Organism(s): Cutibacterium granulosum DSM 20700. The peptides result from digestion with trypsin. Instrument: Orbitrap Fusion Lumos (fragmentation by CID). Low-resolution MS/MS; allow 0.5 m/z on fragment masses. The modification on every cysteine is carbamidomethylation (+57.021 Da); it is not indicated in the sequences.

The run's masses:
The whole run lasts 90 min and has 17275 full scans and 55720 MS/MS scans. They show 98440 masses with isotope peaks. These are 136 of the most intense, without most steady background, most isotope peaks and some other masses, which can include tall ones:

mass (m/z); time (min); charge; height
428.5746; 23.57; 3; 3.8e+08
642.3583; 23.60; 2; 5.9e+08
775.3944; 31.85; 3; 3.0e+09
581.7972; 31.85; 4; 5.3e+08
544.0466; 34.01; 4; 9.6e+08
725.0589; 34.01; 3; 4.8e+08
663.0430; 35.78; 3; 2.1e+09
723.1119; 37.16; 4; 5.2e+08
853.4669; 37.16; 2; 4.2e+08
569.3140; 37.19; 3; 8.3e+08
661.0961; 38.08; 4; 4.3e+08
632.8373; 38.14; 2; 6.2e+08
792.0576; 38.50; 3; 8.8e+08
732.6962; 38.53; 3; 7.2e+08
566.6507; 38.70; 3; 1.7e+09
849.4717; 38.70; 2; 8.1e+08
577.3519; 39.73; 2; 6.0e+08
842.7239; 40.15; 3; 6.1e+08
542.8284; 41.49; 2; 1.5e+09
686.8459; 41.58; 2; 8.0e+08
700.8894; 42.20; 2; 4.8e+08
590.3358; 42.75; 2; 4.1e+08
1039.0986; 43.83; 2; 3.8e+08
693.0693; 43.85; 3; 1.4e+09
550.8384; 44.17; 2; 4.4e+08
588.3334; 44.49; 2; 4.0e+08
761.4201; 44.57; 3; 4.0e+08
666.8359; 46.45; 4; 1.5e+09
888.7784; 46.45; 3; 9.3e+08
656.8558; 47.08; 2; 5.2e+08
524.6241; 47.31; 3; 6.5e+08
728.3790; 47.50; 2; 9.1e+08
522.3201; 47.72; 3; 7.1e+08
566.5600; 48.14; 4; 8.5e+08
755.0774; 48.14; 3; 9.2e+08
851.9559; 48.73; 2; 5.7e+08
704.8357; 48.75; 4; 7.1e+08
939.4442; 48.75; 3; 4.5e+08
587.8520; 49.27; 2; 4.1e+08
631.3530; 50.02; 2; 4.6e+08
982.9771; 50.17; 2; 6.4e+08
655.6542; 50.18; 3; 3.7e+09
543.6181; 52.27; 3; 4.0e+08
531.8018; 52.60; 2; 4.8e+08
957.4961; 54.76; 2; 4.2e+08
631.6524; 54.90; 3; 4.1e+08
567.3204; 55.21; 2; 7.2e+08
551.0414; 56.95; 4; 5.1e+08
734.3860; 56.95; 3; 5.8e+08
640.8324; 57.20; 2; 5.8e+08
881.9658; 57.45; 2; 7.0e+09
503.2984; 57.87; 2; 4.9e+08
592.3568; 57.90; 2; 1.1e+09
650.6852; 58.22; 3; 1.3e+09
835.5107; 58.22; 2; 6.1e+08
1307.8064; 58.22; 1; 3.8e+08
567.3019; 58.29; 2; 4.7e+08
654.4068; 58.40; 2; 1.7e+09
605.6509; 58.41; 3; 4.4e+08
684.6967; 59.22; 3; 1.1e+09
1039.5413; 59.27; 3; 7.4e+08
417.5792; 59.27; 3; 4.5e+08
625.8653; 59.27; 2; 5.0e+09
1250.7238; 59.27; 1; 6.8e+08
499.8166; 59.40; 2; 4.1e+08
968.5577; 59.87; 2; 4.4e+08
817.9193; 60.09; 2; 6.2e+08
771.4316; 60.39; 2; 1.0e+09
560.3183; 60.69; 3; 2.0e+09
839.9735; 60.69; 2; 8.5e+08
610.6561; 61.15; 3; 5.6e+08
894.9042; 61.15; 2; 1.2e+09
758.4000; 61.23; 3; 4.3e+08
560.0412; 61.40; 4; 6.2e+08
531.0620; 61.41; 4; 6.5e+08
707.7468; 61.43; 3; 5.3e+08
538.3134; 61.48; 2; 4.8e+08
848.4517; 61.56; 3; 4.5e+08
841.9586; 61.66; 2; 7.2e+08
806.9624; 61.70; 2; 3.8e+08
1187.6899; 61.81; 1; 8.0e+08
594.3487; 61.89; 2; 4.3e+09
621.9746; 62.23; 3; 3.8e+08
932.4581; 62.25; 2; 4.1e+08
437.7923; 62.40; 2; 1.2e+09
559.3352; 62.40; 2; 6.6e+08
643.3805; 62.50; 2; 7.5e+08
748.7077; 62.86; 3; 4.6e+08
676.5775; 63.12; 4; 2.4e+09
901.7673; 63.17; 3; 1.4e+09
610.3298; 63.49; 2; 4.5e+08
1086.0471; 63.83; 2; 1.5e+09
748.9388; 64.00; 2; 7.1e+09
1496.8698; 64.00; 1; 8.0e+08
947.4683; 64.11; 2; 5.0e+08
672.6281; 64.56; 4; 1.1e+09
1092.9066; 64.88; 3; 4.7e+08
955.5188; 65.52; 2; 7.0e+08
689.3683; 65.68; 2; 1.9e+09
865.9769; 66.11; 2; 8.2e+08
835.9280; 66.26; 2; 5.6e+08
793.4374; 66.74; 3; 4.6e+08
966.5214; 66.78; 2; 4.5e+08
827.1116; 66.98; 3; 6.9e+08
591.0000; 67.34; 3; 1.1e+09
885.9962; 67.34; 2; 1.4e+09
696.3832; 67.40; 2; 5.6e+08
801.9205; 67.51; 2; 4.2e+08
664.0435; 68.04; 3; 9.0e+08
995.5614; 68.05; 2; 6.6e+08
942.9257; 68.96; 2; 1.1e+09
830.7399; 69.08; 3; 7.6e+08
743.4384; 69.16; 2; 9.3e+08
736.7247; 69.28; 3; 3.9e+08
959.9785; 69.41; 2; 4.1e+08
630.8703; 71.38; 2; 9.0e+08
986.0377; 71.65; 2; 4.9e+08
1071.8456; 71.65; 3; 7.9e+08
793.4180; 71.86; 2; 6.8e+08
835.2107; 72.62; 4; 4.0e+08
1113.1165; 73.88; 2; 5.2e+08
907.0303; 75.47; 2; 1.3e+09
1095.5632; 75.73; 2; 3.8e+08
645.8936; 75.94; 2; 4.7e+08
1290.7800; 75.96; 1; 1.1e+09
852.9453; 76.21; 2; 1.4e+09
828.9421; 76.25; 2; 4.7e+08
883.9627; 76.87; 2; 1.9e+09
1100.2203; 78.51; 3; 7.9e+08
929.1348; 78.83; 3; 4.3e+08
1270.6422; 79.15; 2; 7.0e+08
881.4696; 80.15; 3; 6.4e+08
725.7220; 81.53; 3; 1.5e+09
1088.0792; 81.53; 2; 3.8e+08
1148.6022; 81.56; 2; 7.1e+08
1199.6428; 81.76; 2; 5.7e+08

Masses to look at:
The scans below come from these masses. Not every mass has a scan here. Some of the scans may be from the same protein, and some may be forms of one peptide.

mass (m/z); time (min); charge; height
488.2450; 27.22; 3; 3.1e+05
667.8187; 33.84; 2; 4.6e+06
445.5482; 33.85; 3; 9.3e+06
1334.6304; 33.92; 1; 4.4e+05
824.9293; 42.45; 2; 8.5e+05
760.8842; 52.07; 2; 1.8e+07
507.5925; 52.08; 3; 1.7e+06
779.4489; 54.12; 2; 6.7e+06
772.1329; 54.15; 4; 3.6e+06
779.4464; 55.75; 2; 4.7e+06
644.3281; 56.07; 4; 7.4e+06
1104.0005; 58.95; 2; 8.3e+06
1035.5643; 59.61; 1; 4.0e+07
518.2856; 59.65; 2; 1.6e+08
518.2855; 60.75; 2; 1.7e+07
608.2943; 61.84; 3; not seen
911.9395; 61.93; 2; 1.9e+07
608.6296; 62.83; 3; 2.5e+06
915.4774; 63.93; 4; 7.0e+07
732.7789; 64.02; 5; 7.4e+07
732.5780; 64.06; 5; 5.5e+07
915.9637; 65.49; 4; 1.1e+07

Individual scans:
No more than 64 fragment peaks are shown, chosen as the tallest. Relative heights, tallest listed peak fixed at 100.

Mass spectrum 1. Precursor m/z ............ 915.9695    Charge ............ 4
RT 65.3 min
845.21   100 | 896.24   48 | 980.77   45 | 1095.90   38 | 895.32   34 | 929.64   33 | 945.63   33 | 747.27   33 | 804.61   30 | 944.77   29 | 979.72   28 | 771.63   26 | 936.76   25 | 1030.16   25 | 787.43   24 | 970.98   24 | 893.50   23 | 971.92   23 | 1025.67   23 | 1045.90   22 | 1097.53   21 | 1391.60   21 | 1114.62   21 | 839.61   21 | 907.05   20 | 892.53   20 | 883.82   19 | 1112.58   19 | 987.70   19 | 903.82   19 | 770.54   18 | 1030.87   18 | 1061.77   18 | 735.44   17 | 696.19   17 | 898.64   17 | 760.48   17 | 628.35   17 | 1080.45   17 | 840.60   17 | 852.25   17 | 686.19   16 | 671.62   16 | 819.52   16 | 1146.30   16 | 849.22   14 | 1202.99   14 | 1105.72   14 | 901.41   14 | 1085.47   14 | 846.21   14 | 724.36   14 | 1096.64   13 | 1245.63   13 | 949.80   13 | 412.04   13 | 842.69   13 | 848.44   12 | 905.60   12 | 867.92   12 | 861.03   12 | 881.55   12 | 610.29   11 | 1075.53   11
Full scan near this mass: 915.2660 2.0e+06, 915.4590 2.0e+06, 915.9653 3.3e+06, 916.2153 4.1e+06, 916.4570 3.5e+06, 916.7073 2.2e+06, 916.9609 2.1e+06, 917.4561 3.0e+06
Possible identities: {"GVPSDTAHIIAGHLVAASELIDEN[+0.9840]PELANAHAQAAR picked at isotope +1": 0.60, "GVPSDTAHIIAGHLVAASELIDENPELANAHAQ[+0.9840]AAR picked at isotope +1": 0.15}
Assignments (top candidate): 747.27: b8-H2O or y14++, 979.72: b29+++, 970.98: b20++, 1025.67: y19++, 1391.60: y27++, 892.53: y9-NH3, 770.54: b16++, 628.35: b7, 1146.30: y22++, 1202.99: y23++, 724.36: y7, 1096.64: y21++, 861.03: y16++ or y25-H2O+++, 610.29: b7-H2O

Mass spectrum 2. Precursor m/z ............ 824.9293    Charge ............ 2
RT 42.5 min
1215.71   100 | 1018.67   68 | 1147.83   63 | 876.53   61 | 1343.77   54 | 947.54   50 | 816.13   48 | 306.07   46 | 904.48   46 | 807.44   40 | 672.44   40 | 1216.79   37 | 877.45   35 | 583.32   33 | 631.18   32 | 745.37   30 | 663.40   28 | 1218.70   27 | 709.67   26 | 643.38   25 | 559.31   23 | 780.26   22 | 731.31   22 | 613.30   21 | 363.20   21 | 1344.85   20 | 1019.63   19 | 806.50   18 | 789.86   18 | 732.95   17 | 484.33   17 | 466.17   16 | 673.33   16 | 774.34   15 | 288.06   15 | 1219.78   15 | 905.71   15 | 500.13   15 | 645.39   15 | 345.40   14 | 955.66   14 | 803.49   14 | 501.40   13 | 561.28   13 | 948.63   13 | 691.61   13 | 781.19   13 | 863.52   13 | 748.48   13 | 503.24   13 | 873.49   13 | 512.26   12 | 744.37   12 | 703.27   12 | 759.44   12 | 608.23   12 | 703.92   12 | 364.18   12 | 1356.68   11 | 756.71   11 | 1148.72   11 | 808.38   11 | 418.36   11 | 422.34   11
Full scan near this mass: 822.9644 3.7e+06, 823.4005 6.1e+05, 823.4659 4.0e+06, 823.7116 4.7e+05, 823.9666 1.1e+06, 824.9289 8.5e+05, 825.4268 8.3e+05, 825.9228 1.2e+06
Possible identities: {"TEEAAEAAGFINAVKK": 0.99}
Assignments: 1018.67: y10, 1147.83: y11, 876.53: y8, 947.54: y9, 816.13: parent-H2O++, 672.44: y6, 877.45: y8 13C, 631.18: b6, 745.37: a8, 1218.70: y12, 559.31: y5, 613.30: b6-H2O, 1019.63: y10 13C, 673.33: y6 13C, 1219.78: y12 13C, 645.39: y13++, 948.63: y9 13C, 1356.68: b14-H2O, 1148.72: y11 13C

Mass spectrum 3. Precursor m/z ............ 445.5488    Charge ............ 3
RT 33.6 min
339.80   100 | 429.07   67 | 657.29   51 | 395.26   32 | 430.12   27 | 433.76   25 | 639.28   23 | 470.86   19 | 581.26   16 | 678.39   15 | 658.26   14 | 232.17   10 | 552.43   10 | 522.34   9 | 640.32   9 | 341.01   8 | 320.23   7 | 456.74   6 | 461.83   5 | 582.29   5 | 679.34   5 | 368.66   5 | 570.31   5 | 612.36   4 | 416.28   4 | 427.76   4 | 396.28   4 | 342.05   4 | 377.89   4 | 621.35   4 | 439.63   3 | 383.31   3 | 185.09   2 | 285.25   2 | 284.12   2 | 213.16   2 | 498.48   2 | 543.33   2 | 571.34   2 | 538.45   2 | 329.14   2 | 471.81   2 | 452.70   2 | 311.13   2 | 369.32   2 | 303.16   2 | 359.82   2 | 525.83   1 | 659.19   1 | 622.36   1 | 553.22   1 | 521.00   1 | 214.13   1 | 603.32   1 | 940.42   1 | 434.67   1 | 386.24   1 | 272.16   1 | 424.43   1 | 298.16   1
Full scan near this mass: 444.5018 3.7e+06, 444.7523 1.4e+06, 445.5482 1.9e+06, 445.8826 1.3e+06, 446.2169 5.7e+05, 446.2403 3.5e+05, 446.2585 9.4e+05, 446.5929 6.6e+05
Possible identities: {"FHTPSSPWYGR": 0.99}
Assignments: 339.80: y5++, 657.29: b6, 395.26: y3, 639.28: b6-H2O, 470.86: b8++, 678.39: y5, 658.26: b6 13C, 232.17: y2, 552.43: b9++, 640.32: b6-H2O 13C, 320.23: b6-H2O++, 461.83: b8-H2O++, 679.34: y5 13C, 368.66: b7-H2O++, 570.31: b5, 396.28: y3 13C, 377.89: b7++, 439.63: parent-H2O+++, 383.31: y6++, 285.25: b2, 571.34: b5 13C, 940.42: b8

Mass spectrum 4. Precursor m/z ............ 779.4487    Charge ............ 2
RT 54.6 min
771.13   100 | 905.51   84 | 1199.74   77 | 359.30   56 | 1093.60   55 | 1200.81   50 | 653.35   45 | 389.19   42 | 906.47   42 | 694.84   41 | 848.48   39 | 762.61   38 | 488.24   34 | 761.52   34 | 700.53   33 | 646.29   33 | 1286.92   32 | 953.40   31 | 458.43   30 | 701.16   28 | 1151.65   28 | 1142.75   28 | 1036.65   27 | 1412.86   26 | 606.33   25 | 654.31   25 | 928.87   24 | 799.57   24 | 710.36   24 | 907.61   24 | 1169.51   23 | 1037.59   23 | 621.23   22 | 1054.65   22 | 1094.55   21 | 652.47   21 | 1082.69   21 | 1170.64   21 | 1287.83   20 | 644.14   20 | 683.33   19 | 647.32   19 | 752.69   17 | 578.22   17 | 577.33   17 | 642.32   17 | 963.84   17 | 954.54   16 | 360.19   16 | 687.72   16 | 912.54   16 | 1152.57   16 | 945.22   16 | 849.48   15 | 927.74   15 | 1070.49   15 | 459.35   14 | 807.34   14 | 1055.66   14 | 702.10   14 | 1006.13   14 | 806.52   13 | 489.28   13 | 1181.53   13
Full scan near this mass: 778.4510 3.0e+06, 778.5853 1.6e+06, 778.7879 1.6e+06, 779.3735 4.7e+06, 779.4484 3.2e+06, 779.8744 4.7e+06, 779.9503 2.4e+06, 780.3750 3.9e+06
Possible identities: {"ASLSGSQQVELVLVK": 0.99}
Assignments: 1199.74: y11, 359.30: y3 or b4, 1200.81: y11 13C, 700.53: y6, 1286.92: y12, 458.43: y4, 1142.75: y10, 799.57: y7, 1082.69: b11-H2O, 1287.83: y12 13C, 644.14: y12++, 927.74: y8

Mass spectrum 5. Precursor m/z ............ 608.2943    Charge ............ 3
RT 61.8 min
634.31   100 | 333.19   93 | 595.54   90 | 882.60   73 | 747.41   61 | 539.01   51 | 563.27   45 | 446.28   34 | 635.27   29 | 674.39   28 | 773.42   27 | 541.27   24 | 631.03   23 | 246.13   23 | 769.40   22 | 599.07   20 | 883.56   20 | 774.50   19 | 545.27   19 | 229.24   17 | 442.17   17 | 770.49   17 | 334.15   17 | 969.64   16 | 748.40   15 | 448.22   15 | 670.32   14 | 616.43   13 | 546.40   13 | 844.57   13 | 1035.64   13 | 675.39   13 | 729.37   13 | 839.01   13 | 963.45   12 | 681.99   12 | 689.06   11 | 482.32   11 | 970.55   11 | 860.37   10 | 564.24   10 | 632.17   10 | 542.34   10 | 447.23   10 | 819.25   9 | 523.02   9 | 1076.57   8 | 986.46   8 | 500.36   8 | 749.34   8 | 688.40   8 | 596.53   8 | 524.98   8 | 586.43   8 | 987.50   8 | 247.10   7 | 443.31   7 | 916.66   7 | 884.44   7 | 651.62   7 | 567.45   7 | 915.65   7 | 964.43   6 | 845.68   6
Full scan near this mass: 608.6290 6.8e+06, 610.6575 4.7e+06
Possible identities: {"LHYAFAEMLLADGDEK": 0.99}
Assignments: 634.31: y6, 595.54: b10++, 747.41: y7, 539.01: b9++, 563.27: y5, 635.27: y6 13C, 631.03: b11++, 545.27: y5-H2O, 748.40: y7 13C, 448.22: y4, 729.37: y7-H2O, 839.01: b15++, 963.45: b8, 482.32: b8++, 860.37: y8, 564.24: y5 13C, 1076.57: b9, 688.40: b12++, 586.43: b10-H2O++, 964.43: b8 13C

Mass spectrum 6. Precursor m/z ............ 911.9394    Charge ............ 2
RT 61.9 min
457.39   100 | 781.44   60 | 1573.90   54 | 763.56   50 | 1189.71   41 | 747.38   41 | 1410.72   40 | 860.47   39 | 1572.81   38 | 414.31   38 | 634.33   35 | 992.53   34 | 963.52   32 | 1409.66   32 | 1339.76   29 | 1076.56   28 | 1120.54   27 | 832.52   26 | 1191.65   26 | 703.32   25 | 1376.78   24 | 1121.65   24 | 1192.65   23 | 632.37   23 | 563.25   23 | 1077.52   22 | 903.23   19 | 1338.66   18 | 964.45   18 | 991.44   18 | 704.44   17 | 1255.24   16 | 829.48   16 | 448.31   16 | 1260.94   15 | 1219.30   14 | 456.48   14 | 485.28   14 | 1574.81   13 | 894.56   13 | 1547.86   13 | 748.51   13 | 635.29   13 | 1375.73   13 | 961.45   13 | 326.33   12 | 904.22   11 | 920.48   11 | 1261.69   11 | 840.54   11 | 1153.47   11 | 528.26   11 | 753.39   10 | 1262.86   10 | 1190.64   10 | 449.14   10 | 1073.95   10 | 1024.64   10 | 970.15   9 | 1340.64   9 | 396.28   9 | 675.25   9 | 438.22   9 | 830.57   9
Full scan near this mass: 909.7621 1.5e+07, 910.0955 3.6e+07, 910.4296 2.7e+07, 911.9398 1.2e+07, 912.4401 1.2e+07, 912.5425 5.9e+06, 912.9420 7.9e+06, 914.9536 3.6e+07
The same neutral mass as scan 5, at another charge and at about the same time. Recurring here: scan 5's b8, b9, y4, y5, y6, y7 and y8.
Possible identities: {"LHYAFAEMLLADGDEK": 0.99}
Assignments: 457.39: a4, 1189.71: b10, 747.38: y7, 860.47: y8, 1572.81: y14, 414.31: b3, 634.33: y6, 963.52: b8, 1409.66: y13, 1076.56: b9, 1120.54: y10, 832.52: b7, 1191.65: y11, 703.32: b6, 1121.65: y10 13C, 1192.65: y11 13C, 632.37: b5, 563.25: y5, 1077.52: b9 13C, 903.23: parent-H2O++, 1338.66: y12, 964.45: b8 13C, 991.44: y9, 448.31: y4, 485.28: b4, 1547.86: b14, 748.51: y7 13C, 635.29: y6 13C, 1375.73: b12, 1190.64: b10 13C, 396.28: b3-H2O

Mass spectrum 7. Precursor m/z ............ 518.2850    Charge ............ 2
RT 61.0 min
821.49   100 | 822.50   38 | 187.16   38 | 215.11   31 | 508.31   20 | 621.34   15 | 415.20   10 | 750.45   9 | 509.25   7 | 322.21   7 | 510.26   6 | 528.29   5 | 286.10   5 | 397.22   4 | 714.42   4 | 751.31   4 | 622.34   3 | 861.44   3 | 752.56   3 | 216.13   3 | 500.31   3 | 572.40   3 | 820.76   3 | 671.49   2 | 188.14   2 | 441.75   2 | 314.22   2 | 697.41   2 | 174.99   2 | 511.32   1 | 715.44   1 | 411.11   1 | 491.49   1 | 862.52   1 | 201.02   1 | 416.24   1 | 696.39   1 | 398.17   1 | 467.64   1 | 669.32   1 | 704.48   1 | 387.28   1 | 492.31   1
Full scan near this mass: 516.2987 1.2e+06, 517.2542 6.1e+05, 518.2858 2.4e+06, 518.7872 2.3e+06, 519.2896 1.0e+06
Possible identities: {"TIAEIWFR": 0.99}
Assignments: 821.49: y6, 822.50: y6 13C, 187.16: a2, 215.11: b2, 508.31: y3, 621.34: y4, 415.20: b4, 750.45: y5, 322.21: y2, 528.29: b5, 286.10: b3, 397.22: b4-H2O, 714.42: b6, 751.31: y5 13C, 622.34: y4 13C, 861.44: b7, 500.31: a5, 715.44: b6 13C, 862.52: b7 13C, 416.24: b4 13C, 398.17: b4-H2O 13C

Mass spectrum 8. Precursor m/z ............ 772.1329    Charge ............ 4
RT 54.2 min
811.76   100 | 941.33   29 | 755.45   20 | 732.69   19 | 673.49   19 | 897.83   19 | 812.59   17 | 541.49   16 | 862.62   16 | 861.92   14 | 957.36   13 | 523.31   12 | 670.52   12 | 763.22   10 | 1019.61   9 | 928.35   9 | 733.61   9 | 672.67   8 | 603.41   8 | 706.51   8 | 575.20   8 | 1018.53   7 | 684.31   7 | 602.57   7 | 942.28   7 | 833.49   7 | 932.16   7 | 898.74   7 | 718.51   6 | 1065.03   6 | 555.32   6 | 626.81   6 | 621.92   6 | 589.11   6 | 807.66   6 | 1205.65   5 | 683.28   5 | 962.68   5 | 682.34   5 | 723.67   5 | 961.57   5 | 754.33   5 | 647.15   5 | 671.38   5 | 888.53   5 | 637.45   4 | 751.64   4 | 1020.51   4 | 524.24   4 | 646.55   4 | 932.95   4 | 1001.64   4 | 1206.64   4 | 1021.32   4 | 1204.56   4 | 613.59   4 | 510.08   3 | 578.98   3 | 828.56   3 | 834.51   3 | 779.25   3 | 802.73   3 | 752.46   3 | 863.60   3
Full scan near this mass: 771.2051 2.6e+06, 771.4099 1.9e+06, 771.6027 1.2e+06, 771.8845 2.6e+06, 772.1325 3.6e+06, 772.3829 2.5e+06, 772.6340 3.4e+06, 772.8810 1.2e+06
Possible identities: no reliable match

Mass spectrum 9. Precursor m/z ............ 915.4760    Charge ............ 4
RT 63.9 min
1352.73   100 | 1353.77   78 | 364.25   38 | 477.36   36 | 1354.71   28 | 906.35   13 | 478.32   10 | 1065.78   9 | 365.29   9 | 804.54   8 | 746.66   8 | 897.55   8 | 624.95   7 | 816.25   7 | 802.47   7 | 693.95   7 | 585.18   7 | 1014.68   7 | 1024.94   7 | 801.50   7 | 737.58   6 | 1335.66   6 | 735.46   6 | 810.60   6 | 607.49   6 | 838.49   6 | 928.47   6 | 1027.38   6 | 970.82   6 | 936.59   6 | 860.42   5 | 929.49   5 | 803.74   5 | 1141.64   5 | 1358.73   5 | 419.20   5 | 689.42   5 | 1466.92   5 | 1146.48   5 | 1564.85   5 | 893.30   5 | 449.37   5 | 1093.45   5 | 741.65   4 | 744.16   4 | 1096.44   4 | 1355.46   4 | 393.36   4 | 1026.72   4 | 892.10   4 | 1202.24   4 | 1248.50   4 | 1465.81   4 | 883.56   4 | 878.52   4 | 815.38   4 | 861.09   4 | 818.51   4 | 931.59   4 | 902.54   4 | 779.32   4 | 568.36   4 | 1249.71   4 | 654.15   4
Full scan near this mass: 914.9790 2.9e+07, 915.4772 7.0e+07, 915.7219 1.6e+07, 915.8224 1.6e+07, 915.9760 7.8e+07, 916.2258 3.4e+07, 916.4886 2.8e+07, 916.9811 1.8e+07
Possible identities: {"GVPSDTAHIIAGHLVAASELIDENPELANAHAQAAR": 0.90}
Assignments: 746.66: y14++, 1024.94: y19++, 838.49: y8, 970.82: b20++, 1202.24: y23++, 1248.50: y12, 878.52: b9

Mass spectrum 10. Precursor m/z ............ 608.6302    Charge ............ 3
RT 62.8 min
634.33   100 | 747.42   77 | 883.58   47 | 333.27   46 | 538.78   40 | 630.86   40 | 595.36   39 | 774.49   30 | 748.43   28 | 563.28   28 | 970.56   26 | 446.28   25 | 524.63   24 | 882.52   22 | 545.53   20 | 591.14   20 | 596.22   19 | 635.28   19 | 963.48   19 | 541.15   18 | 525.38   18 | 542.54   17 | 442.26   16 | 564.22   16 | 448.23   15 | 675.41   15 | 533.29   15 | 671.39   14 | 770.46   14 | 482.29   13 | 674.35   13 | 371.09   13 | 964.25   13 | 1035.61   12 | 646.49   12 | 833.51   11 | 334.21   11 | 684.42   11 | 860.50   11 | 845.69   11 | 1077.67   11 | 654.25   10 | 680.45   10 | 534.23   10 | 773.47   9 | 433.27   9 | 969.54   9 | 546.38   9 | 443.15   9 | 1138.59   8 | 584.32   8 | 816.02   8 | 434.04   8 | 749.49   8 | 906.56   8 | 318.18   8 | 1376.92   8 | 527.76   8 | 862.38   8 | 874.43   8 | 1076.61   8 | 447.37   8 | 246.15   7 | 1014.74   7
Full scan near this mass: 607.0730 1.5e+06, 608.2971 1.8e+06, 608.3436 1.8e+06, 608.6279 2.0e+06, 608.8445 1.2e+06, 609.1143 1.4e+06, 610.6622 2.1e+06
Possible identities: {"LHYAFAEMLLADGDEK picked at isotope +1": 0.90}
Assignments: 634.33: y6, 747.42: y7, 538.78: b9++, 630.86: b11++, 595.36: b10++, 774.49: b14++, 748.43: y7 13C, 563.28: y5, 635.28: y6 13C, 963.48: b8, 448.23: y4, 675.41: a6, 482.29: b8++, 860.50: y8, 1076.61: b9

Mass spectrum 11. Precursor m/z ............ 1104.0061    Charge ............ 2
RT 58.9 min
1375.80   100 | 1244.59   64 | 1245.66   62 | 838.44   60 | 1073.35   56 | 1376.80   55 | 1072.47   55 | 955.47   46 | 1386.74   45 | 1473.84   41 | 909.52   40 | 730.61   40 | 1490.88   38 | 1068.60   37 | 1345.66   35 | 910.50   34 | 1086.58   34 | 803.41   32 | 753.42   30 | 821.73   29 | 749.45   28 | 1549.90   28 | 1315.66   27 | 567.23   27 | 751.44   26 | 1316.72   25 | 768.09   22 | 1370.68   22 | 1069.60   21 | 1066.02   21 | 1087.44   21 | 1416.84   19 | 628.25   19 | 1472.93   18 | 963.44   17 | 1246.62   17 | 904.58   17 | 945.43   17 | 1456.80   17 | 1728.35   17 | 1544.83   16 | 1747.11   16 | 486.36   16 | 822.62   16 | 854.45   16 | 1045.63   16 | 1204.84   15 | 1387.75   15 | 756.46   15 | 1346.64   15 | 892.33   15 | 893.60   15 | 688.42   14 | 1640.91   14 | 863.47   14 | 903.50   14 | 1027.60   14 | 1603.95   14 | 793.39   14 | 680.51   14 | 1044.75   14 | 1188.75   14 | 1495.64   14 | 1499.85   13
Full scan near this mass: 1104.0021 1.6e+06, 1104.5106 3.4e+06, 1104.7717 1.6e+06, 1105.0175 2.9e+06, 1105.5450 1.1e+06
Possible identities: {"EVAADTAYAAGDYASALNDYR": 0.90}
Assignments: 1244.59: y11, 1245.66: y11 13C, 838.44: y7, 1072.47: y9, 1386.74: y13, 909.52: y8, 803.41: b8-H2O, 1549.90: y14, 1315.66: y12, 567.23: y4, 751.44: y6, 1316.72: y12 13C, 963.44: b10, 945.43: b10-H2O or y18-H2O++, 1456.80: b15, 486.36: b5, 1387.75: y13 13C, 892.33: b9, 1640.91: b17, 793.39: a8, 680.51: y5

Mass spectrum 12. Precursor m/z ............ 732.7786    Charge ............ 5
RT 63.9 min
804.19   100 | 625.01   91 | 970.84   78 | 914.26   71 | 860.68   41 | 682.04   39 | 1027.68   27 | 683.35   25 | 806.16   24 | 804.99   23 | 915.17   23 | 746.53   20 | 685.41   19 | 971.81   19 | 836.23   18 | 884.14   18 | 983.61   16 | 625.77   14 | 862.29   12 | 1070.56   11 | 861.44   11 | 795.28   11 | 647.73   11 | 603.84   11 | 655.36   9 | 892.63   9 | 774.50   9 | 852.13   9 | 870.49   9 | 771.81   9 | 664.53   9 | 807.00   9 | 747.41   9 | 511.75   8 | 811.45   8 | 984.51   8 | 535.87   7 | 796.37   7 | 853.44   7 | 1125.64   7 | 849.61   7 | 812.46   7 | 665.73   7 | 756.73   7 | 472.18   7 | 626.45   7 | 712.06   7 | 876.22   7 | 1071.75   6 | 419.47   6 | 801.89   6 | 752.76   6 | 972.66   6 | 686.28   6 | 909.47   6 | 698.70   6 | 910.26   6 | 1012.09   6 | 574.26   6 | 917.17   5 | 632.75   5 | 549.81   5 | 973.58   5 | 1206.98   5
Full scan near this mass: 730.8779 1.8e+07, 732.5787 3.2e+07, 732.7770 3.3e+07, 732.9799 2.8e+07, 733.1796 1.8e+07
Possible identities: {"GVPSDTAHIIAGHLVAASELIDENPELANAHAQAAR picked at isotope +1": 0.80, "GVPSDTAHIIAGHLVAASELIDEN[+0.9840]PELANAHAQAAR": 0.05}
Assignments (top candidate): 804.19: y15++, 625.01: y12++, 970.84: b20++, 914.26: b19++, 860.68: y16++ or y25-H2O+++, 682.04: y13++, 806.16: b17++, 746.53: y14++, 685.41: b14++ or b21+++, 647.73: b20+++, 511.75: y10++, 849.61: b18++, 909.47: y9

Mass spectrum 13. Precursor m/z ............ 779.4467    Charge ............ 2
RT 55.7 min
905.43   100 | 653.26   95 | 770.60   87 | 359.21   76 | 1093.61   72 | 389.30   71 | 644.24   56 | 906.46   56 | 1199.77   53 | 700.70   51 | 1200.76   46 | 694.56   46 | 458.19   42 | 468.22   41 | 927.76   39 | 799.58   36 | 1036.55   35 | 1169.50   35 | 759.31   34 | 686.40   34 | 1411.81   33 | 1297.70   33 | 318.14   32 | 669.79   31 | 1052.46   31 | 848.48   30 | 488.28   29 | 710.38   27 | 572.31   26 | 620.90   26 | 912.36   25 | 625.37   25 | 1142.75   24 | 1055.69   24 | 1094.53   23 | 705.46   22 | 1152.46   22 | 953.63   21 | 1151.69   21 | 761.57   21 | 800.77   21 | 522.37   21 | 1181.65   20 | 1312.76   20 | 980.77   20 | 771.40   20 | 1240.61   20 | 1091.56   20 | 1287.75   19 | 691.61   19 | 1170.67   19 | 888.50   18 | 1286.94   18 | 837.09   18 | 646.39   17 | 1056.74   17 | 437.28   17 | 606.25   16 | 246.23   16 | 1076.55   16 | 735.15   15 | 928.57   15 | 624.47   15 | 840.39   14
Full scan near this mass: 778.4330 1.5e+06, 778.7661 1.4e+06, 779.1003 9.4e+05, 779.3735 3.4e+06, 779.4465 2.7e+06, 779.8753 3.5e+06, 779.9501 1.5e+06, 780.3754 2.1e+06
Same precursor as scan 4. Shared peaks include that scan's y4, y7, y8, y10, y11, y12 and y12++.
Possible identities: {"ASLSGSQQVELVLVK": 0.99}
Assignments: 770.60: parent-H2O++, 359.21: y3 or b4, 644.24: y12++, 1199.77: y11, 700.70: y13++ or y6, 1200.76: y11 13C, 458.19: y4, 927.76: y8, 799.58: y7, 759.31: b8, 1411.81: b14, 1142.75: y10, 1055.69: y9, 800.77: y7 13C, 1181.65: b12-H2O or y11-H2O, 1312.76: b13, 691.61: y13-H2O++, 1286.94: y12, 1056.74: y9 13C, 246.23: y2, 735.15: y14-H2O++, 928.57: y8 13C, 840.39: b9-H2O

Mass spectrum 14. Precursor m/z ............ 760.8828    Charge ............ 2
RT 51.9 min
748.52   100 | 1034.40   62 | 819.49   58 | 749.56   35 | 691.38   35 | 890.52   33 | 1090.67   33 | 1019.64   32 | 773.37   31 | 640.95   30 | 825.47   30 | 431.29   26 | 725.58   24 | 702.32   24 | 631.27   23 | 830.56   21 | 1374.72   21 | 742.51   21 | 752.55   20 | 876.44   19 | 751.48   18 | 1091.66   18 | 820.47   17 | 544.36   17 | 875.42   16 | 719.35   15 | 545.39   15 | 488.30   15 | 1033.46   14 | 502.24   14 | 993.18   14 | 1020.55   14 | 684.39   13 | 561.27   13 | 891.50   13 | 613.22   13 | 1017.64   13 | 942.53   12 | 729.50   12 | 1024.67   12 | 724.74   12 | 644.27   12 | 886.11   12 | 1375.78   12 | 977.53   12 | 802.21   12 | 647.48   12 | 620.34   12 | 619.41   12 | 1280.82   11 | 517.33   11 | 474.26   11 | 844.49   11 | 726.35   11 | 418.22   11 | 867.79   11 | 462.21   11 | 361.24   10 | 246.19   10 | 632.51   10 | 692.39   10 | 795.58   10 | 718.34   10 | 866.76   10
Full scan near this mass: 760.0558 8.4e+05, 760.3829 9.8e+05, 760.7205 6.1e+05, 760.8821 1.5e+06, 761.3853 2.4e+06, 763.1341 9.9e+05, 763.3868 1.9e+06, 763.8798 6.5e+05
Relative to scan 2, the neutral mass is about 128.09 Da lighter. Recurring here: that scan's b6. Moved by the same mass: scan 2's y6 to 544.36 (y5 here), y8 to 748.52 (y7 here), y9 to 819.49 (y8 here), y10 to 890.52 (y9 here), y11 to 1019.64 (y10 here).
Possible identities: {"TEEAAEAAGFINAVK": 0.99}
Assignments: 748.52: y7, 819.49: y8, 749.56: y7 13C, 691.38: y6, 890.52: y9, 1090.67: y11, 1019.64: y10, 773.37: b8, 431.29: y4 or b4, 702.32: b7, 631.27: b6, 1374.72: b14, 1091.66: y11 13C, 820.47: y8 13C, 544.36: y5, 502.24: b5, 1020.55: y10 13C, 684.39: b7-H2O, 891.50: y9 13C, 613.22: b6-H2O, 1375.78: b14 13C, 977.53: b10, 474.26: a5, 246.19: y2, 692.39: y6 13C

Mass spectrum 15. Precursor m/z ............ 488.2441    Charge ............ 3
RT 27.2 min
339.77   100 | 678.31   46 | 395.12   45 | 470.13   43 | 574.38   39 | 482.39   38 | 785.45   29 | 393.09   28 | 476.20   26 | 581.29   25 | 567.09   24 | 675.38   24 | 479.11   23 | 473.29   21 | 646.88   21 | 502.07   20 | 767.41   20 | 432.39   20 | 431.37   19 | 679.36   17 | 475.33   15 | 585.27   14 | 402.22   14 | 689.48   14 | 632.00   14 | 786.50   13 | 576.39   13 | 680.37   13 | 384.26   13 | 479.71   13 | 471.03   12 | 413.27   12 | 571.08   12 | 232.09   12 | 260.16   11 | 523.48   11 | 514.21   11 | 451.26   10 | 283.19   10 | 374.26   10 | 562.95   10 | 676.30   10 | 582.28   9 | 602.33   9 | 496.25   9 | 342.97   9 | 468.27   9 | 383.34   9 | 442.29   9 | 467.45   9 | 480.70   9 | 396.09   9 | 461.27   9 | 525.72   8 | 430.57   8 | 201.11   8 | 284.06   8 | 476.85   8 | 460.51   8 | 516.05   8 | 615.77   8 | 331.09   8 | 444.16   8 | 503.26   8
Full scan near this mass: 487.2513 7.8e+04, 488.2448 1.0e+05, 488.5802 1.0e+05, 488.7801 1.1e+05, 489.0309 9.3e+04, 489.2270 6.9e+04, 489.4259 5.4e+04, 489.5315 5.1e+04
Compared with scan 3, the neutral mass is about 128.09 Da heavier. The peaks in common include that scan's y2, y3, y5, y5++ and y6++. Shifted by that mass: that scan's b2 to 413.27 (b3 here), b6 to 785.45 (b7 here).
Possible identities: {"KFHTPSSPWYGR": 0.85}
Assignments: 339.77: y5++, 678.31: y5, 395.12: y3, 482.39: parent-H2O+++, 785.45: b7, 581.29: y4, 679.36: y5 13C, 475.33: y8++, 786.50: b7 13C, 413.27: b3, 232.09: y2, 514.21: b4, 582.28: y4 13C, 496.25: b4-H2O, 383.34: y6++, 396.09: y3 13C, 525.72: y9++ or b9-H2O++

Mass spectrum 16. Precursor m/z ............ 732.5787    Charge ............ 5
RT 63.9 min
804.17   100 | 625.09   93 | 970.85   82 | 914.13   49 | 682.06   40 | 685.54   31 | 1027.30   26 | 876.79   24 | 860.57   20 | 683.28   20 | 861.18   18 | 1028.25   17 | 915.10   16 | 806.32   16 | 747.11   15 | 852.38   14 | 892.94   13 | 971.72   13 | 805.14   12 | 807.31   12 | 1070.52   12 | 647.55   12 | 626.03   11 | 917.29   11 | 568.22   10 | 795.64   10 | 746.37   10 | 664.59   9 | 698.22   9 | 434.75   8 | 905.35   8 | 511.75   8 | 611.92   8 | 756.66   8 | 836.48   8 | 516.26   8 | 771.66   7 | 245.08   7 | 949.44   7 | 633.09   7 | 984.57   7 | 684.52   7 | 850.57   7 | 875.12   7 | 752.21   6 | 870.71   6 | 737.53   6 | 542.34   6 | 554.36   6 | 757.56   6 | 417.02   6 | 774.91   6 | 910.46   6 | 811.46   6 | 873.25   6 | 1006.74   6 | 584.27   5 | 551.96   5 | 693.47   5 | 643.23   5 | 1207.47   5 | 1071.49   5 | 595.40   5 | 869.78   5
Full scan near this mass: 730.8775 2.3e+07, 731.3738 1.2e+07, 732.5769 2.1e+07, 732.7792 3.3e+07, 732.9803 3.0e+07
Possible identities: {"GVPSDTAHIIAGHLVAASELIDENPELANAHAQAAR": 0.90}
Assignments: 804.17: y15++, 625.09: y12++, 970.85: b20++, 914.13: b19++, 682.06: y13++, 685.54: b14++, 1027.30: b21++, 806.32: b17++, 647.55: b20+++, 746.37: y14++, 511.75: y10++, 516.26: y5

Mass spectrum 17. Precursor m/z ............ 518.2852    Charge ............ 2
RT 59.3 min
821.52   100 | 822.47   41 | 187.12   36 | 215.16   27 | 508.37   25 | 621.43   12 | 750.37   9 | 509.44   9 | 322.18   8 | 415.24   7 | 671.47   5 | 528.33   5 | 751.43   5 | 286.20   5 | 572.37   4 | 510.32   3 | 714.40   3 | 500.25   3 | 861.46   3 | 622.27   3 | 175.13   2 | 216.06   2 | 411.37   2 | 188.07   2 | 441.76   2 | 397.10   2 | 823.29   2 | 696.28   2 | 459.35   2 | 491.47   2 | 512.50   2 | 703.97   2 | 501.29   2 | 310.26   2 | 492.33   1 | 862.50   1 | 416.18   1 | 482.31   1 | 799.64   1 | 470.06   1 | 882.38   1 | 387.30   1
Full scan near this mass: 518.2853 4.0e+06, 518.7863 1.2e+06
The same precursor as scan 7, but 2 min earlier. Recurring here: that scan's b5, b6, b7, y2, y3, y4, y5 and y6.
Possible identities: {"TIAEIWFR": 0.99}
Assignments: 821.52: y6, 822.47: y6 13C, 187.12: a2, 215.16: b2, 508.37: y3, 621.43: y4, 750.37: y5, 322.18: y2, 415.24: b4, 528.33: b5, 751.43: y5 13C, 286.20: b3, 714.40: b6, 500.25: a5, 861.46: b7, 622.27: y4 13C, 175.13: y1, 411.37: y6++, 862.50: b7 13C, 416.18: b4 13C

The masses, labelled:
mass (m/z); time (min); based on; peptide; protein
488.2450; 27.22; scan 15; KFHTPSSPWYGR; rplD
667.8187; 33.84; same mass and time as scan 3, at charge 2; FHTPSSPWYGR; rplD
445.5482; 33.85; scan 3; FHTPSSPWYGR; rplD
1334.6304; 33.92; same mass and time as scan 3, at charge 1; FHTPSSPWYGR; rplD
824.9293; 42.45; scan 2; TEEAAEAAGFINAVKK; rplD
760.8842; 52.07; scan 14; TEEAAEAAGFINAVK; rplD
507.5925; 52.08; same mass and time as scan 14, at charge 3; TEEAAEAAGFINAVK; rplD
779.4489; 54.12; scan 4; ASLSGSQQVELVLVK; Tetratricopeptide repeat protein (A0A9X5LU48)
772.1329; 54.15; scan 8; unknown; -
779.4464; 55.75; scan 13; ASLSGSQQVELVLVK; Tetratricopeptide repeat protein (A0A9X5LU48)
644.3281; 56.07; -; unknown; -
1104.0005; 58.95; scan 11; EVAADTAYAAGDYASALNDYR; Tetratricopeptide repeat protein (A0A9X5LU48)
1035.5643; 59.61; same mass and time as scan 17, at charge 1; TIAEIWFR; rplD
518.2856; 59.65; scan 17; TIAEIWFR; rplD
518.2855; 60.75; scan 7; TIAEIWFR; rplD
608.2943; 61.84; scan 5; LHYAFAEMLLADGDEK; Tetratricopeptide repeat protein (A0A9X5LU48)
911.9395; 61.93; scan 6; LHYAFAEMLLADGDEK; Tetratricopeptide repeat protein (A0A9X5LU48)
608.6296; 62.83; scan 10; LHYAFAEMLLADGDEK picked at isotope +1; Tetratricopeptide repeat protein (A0A9X5LU48)
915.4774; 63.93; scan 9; GVPSDTAHIIAGHLVAASELIDENPELANAHAQAAR; Tetratricopeptide repeat protein (A0A9X5LU48)
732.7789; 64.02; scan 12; GVPSDTAHIIAGHLVAASELIDENPELANAHAQAAR picked at isotope +1 (uncertain); Tetratricopeptide repeat protein (A0A9X5LU48)
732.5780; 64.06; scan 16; GVPSDTAHIIAGHLVAASELIDENPELANAHAQAAR; Tetratricopeptide repeat protein (A0A9X5LU48)
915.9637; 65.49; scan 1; GVPSDTAHIIAGHLVAASELIDEN[+0.9840]PELANAHAQAAR picked at isotope +1 (uncertain); Tetratricopeptide repeat protein (A0A9X5LU48), if the peptide is right

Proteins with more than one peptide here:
- Scans 2, 3, 7, 14, 15 and 17: 5 peptides of Large ribosomal subunit protein uL4 (rplD, U1F7X2). These scans cover residues 253-288 of its 292 residues.
- Scans 4, 5, 6, 9, 10, 11, 12, 13 and 16: 4 peptides of Tetratricopeptide repeat protein (L860_03310, A0A9X5LU48). These scans cover residues 147-182, 193-213, 251-265 and 299-314 of its 365 residues. Scan 1 may belong here too.